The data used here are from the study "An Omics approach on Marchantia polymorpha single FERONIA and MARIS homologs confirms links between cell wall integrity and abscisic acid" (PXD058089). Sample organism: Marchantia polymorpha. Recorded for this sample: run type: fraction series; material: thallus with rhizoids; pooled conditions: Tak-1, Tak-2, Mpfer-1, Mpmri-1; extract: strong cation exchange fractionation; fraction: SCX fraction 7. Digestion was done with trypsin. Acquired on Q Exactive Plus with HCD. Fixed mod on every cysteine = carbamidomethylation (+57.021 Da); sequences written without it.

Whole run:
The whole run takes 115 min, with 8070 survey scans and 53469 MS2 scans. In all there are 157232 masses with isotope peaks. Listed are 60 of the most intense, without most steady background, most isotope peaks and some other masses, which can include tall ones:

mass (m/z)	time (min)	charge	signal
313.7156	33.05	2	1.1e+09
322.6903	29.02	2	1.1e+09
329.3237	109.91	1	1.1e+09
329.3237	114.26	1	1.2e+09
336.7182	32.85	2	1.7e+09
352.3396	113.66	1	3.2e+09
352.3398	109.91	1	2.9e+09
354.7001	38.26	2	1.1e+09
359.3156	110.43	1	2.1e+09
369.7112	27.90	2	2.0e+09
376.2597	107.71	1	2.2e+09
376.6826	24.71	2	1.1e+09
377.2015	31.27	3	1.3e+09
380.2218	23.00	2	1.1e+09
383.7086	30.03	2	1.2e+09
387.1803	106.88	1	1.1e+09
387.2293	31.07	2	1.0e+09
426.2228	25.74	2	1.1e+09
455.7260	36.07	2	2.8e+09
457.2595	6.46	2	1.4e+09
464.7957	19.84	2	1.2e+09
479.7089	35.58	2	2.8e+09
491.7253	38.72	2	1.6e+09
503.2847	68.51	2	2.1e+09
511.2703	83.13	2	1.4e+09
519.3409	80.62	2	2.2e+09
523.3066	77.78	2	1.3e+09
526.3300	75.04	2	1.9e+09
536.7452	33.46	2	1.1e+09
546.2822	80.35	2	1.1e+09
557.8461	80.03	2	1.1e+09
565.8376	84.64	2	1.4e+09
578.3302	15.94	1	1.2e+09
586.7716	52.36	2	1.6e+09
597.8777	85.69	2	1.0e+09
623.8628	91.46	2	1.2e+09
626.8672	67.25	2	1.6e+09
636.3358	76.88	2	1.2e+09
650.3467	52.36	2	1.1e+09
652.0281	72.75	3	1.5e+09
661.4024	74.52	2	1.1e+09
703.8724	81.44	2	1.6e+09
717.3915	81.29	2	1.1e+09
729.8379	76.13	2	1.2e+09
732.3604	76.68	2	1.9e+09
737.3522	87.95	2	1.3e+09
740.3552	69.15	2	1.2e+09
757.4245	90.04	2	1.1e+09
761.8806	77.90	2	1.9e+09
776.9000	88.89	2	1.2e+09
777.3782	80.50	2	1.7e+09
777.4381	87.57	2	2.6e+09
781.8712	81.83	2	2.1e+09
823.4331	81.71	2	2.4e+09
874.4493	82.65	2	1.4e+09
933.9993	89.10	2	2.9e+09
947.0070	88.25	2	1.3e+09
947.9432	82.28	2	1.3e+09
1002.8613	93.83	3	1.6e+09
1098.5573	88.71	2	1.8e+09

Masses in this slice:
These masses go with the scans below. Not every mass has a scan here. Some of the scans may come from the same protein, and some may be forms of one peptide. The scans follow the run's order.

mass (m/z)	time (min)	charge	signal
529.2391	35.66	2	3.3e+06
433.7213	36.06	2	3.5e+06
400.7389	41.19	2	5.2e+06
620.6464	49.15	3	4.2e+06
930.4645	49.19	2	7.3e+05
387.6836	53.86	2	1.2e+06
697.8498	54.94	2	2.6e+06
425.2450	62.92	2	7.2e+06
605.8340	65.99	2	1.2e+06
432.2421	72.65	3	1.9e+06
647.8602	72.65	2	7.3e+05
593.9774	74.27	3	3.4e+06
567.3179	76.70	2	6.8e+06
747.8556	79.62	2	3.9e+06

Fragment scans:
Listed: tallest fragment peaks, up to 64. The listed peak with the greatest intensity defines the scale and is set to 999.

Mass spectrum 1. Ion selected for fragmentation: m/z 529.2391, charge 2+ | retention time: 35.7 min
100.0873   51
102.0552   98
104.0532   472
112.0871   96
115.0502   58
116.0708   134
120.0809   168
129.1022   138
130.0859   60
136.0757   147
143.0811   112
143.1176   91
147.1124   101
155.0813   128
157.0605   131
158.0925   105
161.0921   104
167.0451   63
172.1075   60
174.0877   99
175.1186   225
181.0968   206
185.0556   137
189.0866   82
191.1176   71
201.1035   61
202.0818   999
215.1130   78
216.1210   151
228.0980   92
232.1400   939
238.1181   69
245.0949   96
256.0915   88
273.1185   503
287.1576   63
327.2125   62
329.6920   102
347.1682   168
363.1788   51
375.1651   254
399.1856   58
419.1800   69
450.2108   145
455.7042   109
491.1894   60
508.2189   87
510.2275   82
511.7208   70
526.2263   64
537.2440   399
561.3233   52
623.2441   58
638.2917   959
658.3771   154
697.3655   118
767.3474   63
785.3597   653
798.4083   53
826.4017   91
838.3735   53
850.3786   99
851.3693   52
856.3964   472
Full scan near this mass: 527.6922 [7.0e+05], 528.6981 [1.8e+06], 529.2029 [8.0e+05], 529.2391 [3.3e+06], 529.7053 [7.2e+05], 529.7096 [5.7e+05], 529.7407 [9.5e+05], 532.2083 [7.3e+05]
Rank 1: SNAFTSSMGR
Chance of being right: 0.99
From: Exportin-4 (Mp_6g21410, A0AAF6BUI1)
Peak annotations: 104.0532 immonium M; 112.0871 immonium R-NH3; 120.0809 immonium F; 158.0925 y(1)-NH3; 161.0921 internal TS-CO; 174.0877 a(2); 175.1186 y(1); 185.0556 b(2)-NH3; 189.0866 internal TS; 202.0818 b(2); 215.1130 y(2)-NH3; 232.1400 y(2); 256.0915 b(3)-NH3; 273.1185 b(3); 363.1788 y(3); 450.2108 y(4); 537.2440 y(5); 638.2917 y(6); 767.3474 y(7)-H2O; 785.3597 y(7); 856.3964 y(8)

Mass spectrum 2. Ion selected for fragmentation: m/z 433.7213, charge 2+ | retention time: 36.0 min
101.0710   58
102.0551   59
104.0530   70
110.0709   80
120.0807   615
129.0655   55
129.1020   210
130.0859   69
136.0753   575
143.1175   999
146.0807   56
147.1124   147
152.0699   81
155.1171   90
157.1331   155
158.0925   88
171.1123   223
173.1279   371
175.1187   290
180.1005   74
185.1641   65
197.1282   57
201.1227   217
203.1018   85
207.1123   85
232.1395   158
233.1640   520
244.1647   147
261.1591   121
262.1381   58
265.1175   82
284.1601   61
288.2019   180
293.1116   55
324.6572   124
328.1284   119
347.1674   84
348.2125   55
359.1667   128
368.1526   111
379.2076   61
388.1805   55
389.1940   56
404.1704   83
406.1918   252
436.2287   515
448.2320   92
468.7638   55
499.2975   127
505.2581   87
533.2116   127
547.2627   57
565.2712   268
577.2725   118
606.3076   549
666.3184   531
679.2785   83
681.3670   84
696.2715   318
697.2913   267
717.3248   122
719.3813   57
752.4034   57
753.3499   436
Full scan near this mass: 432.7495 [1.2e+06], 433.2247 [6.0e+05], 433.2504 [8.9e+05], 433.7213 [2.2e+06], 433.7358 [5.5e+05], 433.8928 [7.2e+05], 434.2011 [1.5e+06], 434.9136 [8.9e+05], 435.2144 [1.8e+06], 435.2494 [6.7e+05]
Rank 1: LSTEGFGR
Chance of being right: 0.99
From: Exportin-4 (Mp_6g21410, A0AAF6BUI1)
Peak annotations: 102.0551 immonium E; 120.0807 immonium F; 158.0925 y(1)-NH3; 173.1279 a(2); 175.1187 y(1); 201.1227 b(2); 232.1395 y(2); 284.1601 b(3)-H2O; 324.6572 y(6)-H2O^2; 379.2076 y(3); 436.2287 y(4); 547.2627 y(5)-H2O; 565.2712 y(5); 666.3184 y(6); 753.3499 y(7)

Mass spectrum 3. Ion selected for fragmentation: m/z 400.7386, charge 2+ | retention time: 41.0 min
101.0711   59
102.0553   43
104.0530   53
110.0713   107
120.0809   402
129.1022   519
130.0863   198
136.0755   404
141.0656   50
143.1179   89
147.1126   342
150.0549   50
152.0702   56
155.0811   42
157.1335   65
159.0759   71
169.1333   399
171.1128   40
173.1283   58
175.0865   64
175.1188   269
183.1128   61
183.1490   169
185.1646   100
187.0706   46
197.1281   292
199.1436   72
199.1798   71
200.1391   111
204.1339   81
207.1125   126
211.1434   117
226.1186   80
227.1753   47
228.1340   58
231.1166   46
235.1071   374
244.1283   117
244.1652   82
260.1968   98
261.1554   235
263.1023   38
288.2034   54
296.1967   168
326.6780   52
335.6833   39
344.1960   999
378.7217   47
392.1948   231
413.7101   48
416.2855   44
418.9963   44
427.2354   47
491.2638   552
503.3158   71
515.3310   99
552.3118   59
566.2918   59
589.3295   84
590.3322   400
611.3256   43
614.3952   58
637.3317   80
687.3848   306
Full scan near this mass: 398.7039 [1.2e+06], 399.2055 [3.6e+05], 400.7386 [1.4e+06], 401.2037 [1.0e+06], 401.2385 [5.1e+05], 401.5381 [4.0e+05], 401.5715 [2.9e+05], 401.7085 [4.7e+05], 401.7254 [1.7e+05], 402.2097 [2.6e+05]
Rank 1: LPVVMNK
Chance of being right: 0.99
From: Clathrin adaptor alpha/beta/gamma-adaptin appendage Ig-like subdomain domain-containing protein (AXG93_4102s1020, A0A176VW45)
Peak annotations: 104.0530 immonium M; 129.1022 y(1)-H2O; 130.0863 y(1)-NH3; 147.1126 y(1); 169.1333 internal PV-CO; 183.1490 a(2); 197.1281 internal PV; 199.1436 internal VV; 211.1434 b(2); 231.1166 internal VM; 244.1283 y(2)-NH3; 261.1554 y(2); 296.1967 internal PVV; 335.6833 y(6)-NH3^2; 344.1960 y(6)^2; 392.1948 y(3); 427.2354 internal PVVM; 491.2638 y(4); 590.3322 y(5); 637.3317 b(6)-NH3; 687.3848 y(6)

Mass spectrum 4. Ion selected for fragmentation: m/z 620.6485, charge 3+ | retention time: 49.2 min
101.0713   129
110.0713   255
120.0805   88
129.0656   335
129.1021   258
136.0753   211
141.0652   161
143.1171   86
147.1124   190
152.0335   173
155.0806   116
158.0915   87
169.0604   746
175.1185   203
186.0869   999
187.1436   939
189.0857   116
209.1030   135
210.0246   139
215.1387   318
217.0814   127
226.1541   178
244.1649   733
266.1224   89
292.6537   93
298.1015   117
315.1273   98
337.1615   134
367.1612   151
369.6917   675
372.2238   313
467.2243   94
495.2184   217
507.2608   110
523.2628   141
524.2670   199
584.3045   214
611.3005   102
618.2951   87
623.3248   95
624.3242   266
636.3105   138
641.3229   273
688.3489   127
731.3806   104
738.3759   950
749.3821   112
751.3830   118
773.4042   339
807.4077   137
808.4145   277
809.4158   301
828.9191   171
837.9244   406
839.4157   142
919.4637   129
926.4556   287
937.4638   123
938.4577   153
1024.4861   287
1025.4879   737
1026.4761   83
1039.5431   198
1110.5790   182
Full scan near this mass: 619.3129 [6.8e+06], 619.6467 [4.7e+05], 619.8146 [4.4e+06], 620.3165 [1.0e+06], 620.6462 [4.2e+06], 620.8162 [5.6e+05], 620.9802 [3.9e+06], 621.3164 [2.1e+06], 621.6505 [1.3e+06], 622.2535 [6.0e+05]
Rank 1: GQEGLGAHALSTPGPDGAPK
Chance of being right: 0.99
From: Exportin-4 (Mp_6g21410, A0AAF6BUI1)
Peak annotations: 101.0713 immonium Q; 110.0713 immonium H; 129.0656 internal GA; 129.1021 y(1)-H2O; 147.1124 y(1); 155.0806 internal PG; 158.0915 a(2); 169.0604 b(2)-NH3; 186.0869 b(2); 189.0857 internal ST; 209.1030 internal AH; 226.1541 y(2)-H2O; 244.1649 y(2); 266.1224 internal GAH; 292.6537 y(6)^2; 298.1015 b(3)-NH3; 315.1273 b(3); 337.1615 internal GAHA; 367.1612 b(8)-NH3^2; 369.6917 y(8)^2; 372.2238 y(4); 467.2243 b(5)-H2O; 495.2184 internal PGPDGA; 584.3045 y(6); 624.3242 y(13)^2; 641.3229 y(7); 688.3489 y(15)^2; 738.3759 y(8); 773.4042 y(17)^2; 828.9191 y(18)-H2O^2; 837.9244 y(18)^2; 839.4157 y(9); 926.4556 y(10); 1039.5431 y(11); 1110.5790 y(12)

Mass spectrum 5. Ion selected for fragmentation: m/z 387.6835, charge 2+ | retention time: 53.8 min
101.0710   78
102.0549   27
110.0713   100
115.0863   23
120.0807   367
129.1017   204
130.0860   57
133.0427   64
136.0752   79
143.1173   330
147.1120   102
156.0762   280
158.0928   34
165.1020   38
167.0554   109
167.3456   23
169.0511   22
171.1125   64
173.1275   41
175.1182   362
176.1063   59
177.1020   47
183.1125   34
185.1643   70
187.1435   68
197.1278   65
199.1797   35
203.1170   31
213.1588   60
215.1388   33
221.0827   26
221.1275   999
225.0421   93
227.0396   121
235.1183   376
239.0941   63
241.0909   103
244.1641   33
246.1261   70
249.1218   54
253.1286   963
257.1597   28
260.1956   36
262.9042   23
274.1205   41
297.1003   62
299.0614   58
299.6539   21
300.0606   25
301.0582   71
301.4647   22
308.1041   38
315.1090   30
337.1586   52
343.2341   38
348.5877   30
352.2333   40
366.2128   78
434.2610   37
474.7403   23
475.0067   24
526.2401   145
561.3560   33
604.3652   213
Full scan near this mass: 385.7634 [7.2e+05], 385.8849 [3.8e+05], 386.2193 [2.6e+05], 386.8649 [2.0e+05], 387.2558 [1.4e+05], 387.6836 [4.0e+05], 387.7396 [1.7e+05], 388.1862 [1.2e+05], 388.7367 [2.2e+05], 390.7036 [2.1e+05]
Rank 1: no reliable match

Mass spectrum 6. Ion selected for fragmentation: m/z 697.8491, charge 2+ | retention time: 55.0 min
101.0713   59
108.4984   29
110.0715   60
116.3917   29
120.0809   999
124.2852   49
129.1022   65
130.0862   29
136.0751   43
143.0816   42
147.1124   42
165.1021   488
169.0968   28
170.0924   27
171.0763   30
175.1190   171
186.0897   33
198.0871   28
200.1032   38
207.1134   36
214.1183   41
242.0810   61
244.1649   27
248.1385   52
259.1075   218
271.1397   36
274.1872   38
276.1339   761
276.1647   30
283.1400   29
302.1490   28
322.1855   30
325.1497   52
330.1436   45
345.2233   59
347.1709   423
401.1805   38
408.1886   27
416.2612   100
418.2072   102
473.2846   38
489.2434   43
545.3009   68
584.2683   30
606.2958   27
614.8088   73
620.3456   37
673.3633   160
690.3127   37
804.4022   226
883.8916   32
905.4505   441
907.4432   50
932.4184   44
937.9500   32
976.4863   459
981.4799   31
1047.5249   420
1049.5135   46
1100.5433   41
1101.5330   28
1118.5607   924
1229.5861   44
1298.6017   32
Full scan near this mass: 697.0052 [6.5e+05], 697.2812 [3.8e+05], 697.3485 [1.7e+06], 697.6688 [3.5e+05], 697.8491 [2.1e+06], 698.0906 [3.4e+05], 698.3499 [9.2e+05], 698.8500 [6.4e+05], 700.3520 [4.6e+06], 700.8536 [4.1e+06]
Rank 1: FQAAATMQEAAVR picked at isotope +1
Chance of being right: 0.99
From: Exportin-4 (Mp_6g21410, A0AAF6BUI1)
Peak annotations: 101.0713 immonium Q; 120.0809 immonium F; 143.0816 internal AA; 175.1190 y(1); 200.1032 internal QA; 214.1183 internal AAA; 248.1385 a(2); 259.1075 b(2)-NH3; 271.1397 internal QAA; 274.1872 y(2); 276.1339 b(2); 330.1436 b(3)-NH3; 345.2233 y(3); 347.1709 b(3); 401.1805 b(4)-NH3; 416.2612 y(4); 418.2072 b(4); 489.2434 b(5); 545.3009 y(5); 614.8088 y(12)-H2O^2; 673.3633 y(6); 804.4022 y(7); 905.4505 y(8); 976.4863 y(9); 1047.5249 y(10); 1100.5433 y(11)-H2O; 1101.5330 y(11)-NH3; 1118.5607 y(11); 1229.5861 y(12)-NH3

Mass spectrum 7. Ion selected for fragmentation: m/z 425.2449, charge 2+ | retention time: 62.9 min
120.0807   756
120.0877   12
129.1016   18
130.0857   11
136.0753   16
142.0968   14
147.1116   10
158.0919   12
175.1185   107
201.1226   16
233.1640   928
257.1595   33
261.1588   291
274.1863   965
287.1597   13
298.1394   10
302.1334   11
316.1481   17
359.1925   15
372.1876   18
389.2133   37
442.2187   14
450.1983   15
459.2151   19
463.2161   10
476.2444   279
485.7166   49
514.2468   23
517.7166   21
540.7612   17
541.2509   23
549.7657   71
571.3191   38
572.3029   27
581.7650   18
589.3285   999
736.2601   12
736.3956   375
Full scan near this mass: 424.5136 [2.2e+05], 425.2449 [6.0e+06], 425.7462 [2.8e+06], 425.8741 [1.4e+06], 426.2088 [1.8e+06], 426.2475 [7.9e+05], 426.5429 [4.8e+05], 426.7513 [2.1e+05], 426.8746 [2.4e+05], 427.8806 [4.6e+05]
Rank 1: LFLSDVR
Chance of being right: 0.99
From: Exportin-4 (Mp_6g21410, A0AAF6BUI1)
Peak annotations: 120.0807 immonium F; 158.0919 y(1)-NH3; 175.1185 y(1); 201.1226 internal LS; 233.1640 a(2); 257.1595 y(2)-NH3; 261.1588 b(2); 274.1863 y(2); 298.1394 internal LSD-H2O; 302.1334 internal SDV; 316.1481 internal LSD; 372.1876 y(3)-NH3; 389.2133 y(3); 459.2151 y(4)-NH3; 463.2161 internal FLSD; 476.2444 y(4); 571.3191 y(5)-H2O; 572.3029 y(5)-NH3; 589.3285 y(5); 736.3956 y(6)

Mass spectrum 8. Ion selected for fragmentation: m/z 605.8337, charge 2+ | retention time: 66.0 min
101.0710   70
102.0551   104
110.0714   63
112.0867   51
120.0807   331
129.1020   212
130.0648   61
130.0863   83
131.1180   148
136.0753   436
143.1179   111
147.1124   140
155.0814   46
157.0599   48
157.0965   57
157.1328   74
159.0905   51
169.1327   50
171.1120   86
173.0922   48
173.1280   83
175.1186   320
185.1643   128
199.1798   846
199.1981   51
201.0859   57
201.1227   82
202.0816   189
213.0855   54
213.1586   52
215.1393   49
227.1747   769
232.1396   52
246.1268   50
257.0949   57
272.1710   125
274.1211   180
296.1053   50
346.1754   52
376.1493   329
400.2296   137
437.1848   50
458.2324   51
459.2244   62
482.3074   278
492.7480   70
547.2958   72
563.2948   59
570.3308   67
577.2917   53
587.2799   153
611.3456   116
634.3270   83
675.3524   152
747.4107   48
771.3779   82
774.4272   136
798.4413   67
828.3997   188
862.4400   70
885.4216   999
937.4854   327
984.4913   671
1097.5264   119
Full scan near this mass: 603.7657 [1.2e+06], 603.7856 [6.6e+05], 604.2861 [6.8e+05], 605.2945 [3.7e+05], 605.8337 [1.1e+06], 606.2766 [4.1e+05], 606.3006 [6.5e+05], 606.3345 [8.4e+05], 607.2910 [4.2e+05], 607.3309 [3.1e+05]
Rank 1: LLVGGCEPLPR
Chance of being right: 0.99
From: Methyltransferase type 11 domain-containing protein (AXG93_1440s1310, A0A176W3M6)
Peak annotations: 102.0551 immonium E; 112.0867 immonium R-NH3; 129.1020 internal VG-CO; 157.0965 internal VG; 175.1186 y(1); 185.1643 internal LV-CO; 199.1798 a(2); 213.1586 internal LV; 227.1747 b(2); 272.1710 y(2); 482.3074 y(4); 492.7480 y(9)^2; 611.3456 y(5); 771.3779 y(6); 828.3997 y(7); 885.4216 y(8); 984.4913 y(9)
Likely also present: ICYVQFPQR, 2+, precursor 605.81. Ions: 274.1211 b(2); 400.2296 y(3); 437.1848 b(3); 547.2958 y(4); 675.3524 y(5); 774.4272 y(6); 937.4854 y(7)

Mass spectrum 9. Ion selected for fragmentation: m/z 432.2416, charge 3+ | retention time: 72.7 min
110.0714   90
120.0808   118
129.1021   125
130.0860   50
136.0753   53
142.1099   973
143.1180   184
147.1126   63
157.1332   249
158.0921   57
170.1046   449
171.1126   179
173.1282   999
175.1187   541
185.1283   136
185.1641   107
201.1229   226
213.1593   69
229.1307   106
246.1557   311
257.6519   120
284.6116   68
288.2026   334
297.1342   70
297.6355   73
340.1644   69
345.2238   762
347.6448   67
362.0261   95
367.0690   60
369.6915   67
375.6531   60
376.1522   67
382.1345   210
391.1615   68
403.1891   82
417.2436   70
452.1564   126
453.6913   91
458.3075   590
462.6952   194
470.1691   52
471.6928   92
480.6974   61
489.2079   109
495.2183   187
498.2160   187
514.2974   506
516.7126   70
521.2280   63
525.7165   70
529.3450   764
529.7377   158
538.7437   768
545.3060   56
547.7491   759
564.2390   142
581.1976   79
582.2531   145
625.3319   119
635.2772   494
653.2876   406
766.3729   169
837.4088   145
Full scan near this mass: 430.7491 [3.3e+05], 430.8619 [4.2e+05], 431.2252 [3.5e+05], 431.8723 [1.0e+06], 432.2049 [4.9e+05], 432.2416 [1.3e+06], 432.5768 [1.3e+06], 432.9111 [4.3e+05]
Rank 1: DEHLSAIALVAR
Chance of being right: 0.99
From: Exportin-4 (Mp_6g21410, A0AAF6BUI1)
Peak annotations: 110.0714 immonium H; 158.0921 y(1)-NH3; 175.1187 y(1); 229.1307 y(2)-NH3; 246.1557 y(2); 345.2238 y(3); 382.1345 b(3); 458.3075 y(4); 495.2183 b(4); 529.3450 y(5); 564.2390 b(5)-H2O; 582.2531 b(5); 635.2772 b(6)-H2O; 653.2876 b(6); 766.3729 b(7); 837.4088 b(8)

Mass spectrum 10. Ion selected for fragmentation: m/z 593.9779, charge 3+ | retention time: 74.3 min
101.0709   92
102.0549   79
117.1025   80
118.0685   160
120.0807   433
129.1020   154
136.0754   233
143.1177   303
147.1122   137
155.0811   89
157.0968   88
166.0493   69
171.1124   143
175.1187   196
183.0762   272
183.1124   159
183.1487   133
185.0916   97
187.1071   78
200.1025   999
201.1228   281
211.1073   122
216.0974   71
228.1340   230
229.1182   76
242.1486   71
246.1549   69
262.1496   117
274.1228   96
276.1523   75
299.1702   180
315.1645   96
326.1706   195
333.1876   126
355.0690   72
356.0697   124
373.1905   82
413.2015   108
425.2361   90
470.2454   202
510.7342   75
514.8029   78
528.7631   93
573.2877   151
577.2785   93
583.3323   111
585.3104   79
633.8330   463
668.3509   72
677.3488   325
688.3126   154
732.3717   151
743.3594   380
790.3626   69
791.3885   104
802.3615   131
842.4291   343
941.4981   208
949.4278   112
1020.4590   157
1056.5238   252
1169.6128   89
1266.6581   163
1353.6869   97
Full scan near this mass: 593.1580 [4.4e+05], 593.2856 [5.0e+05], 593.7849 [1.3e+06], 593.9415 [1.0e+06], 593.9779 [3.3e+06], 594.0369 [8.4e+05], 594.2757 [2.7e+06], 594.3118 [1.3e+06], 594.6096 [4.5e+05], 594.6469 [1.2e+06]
Rank 1: AQVQSPLDVVCIHASR
Chance of being right: 0.99
From: Clathrin adaptor alpha/beta/gamma-adaptin appendage Ig-like subdomain domain-containing protein (AXG93_4102s1020, A0A176VW45)
Peak annotations: 101.0709 immonium Q; 157.0968 internal SP-CO; 175.1187 y(1); 183.0762 b(2)-NH3; 185.0916 internal SP; 200.1025 b(2); 201.1228 internal LD-CO; 216.0974 internal QS; 228.1340 internal QV; 229.1182 internal LD; 262.1496 y(2); 274.1228 internal CI; 299.1702 b(3); 315.1645 internal VQS; 326.1706 internal PLD; 333.1876 y(3); 373.1905 internal VCI; 413.2015 y(7)-NH3^2; 425.2361 internal PLDV; 470.2454 y(4); 528.7631 y(9)^2; 583.3323 y(5); 585.3104 y(10)^2; 633.8330 y(11)^2; 677.3488 y(12)^2; 732.3717 y(13)-H2O^2; 743.3594 y(6); 842.4291 y(7); 941.4981 y(8); 1056.5238 y(9); 1169.6128 y(10); 1266.6581 y(11); 1353.6869 y(12)

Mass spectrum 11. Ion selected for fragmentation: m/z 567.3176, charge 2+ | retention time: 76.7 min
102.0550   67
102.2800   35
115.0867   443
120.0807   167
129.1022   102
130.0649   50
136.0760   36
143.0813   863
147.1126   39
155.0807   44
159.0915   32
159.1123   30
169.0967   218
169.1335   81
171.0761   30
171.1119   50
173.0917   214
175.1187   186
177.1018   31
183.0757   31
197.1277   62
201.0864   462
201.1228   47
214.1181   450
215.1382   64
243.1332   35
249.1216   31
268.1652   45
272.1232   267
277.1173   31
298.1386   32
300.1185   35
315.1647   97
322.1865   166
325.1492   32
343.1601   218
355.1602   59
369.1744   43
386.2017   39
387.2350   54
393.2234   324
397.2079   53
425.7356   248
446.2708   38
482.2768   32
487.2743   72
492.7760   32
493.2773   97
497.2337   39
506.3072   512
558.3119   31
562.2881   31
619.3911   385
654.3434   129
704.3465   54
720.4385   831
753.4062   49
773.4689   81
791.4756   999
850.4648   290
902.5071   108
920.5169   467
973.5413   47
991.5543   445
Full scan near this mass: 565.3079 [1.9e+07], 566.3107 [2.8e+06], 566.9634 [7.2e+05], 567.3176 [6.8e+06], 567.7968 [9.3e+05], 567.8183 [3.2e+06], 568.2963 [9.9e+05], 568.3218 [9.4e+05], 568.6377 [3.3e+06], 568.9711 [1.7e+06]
Rank 1: AAAEATLLAFR
Chance of being right: 0.99
From: Exportin-4 (Mp_6g21410, A0AAF6BUI1)
Peak annotations: 102.0550 immonium E; 115.0867 a(2); 120.0807 immonium F; 143.0813 b(2); 155.0807 internal AT-H2O; 173.0917 internal AT; 175.1187 y(1); 183.0757 internal AE-H2O; 197.1277 internal TL-H2O; 201.0864 internal AE; 214.1181 b(3); 215.1382 internal TL; 272.1232 internal AAE; 315.1647 a(4); 322.1865 y(2); 325.1492 b(4)-H2O; 343.1601 b(4); 387.2350 y(7)-H2O^2; 393.2234 y(3); 487.2743 y(9)-H2O^2; 497.2337 b(6)-H2O; 506.3072 y(4); 558.3119 precursor-H2O^2; 619.3911 y(5); 720.4385 y(6); 773.4689 y(7)-H2O; 791.4756 y(7); 902.5071 y(8)-H2O; 920.5169 y(8); 973.5413 y(9)-H2O; 991.5543 y(9)

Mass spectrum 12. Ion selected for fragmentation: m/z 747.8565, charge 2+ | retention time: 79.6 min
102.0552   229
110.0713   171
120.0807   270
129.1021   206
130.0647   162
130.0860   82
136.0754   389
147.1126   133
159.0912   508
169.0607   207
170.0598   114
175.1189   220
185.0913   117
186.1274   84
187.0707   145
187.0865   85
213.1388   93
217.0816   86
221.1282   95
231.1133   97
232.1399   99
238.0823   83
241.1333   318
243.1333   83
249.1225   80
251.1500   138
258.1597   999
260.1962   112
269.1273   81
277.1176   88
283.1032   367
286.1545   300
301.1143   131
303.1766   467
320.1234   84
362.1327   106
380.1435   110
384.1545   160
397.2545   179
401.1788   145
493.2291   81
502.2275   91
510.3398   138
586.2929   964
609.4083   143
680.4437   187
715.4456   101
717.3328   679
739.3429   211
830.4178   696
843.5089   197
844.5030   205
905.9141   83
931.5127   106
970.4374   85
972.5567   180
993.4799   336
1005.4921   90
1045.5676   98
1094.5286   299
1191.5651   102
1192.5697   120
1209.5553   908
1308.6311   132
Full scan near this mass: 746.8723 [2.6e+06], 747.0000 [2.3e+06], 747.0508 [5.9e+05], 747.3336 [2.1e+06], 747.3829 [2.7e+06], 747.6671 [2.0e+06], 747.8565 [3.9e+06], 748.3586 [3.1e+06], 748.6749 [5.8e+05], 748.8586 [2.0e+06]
Rank 1: WVDTYLMPADAGR
Chance of being right: 0.99
From: Exportin-4 (Mp_6g21410, A0AAF6BUI1)
Peak annotations: 136.0754 immonium Y; 159.0912 immonium W; 175.1189 y(1); 187.0707 internal AD; 217.0816 internal DT; 232.1399 y(2); 258.1597 a(2); 286.1545 b(2); 303.1766 y(3); 362.1327 internal DTY-H2O; 380.1435 internal DTY; 401.1788 b(3); 493.2291 internal DTYL; 502.2275 b(4); 586.2929 y(6); 717.3328 y(7); 739.3429 precursor-NH3^2; 830.4178 y(8); 993.4799 y(9); 1094.5286 y(10); 1209.5553 y(11); 1308.6311 y(12)

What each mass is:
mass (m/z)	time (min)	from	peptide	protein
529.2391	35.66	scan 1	SNAFTSSMGR	Exportin-4 (A0AAF6BUI1)
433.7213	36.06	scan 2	LSTEGFGR	Exportin-4 (A0AAF6BUI1)
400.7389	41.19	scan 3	LPVVMNK	Clathrin adaptor alpha/beta/gamma-adaptin appendage Ig-like subdomain domain-containing protein (A0A176VW45)
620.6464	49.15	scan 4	GQEGLGAHALSTPGPDGAPK	Exportin-4 (A0AAF6BUI1)
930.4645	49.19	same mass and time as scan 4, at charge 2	GQEGLGAHALSTPGPDGAPK	Exportin-4 (A0AAF6BUI1)
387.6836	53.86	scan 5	not assigned	-
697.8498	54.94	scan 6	FQAAATMQEAAVR picked at isotope +1	Exportin-4 (A0AAF6BUI1)
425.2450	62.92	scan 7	LFLSDVR	Exportin-4 (A0AAF6BUI1)
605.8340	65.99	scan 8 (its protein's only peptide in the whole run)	LLVGGCEPLPR	Methyltransferase type 11 domain-containing protein (A0A176W3M6) (rests on one peptide)
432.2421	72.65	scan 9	DEHLSAIALVAR	Exportin-4 (A0AAF6BUI1)
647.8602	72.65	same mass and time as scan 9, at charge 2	DEHLSAIALVAR	Exportin-4 (A0AAF6BUI1)
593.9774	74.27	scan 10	AQVQSPLDVVCIHASR	Clathrin adaptor alpha/beta/gamma-adaptin appendage Ig-like subdomain domain-containing protein (A0A176VW45)
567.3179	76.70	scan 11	AAAEATLLAFR	Exportin-4 (A0AAF6BUI1)
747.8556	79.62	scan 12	WVDTYLMPADAGR	Exportin-4 (A0AAF6BUI1)

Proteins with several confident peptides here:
- Scans 1, 2, 4, 6, 7, 9, 11 and 12: 8 peptides of Exportin-4 (Mp_6g21410, A0AAF6BUI1). These scans cover residues 42-52, 75-87, 269-278, 522-533, 650-662, 1023-1030, 1068-1087 and 1181-1187 of its 1193 residues.
- Scans 3 and 10: 2 peptides of Clathrin adaptor alpha/beta/gamma-adaptin appendage Ig-like subdomain domain-containing protein (AXG93_4102s1020, A0A176VW45). These scans cover residues 933-948 and 970-976 of its 1099 residues.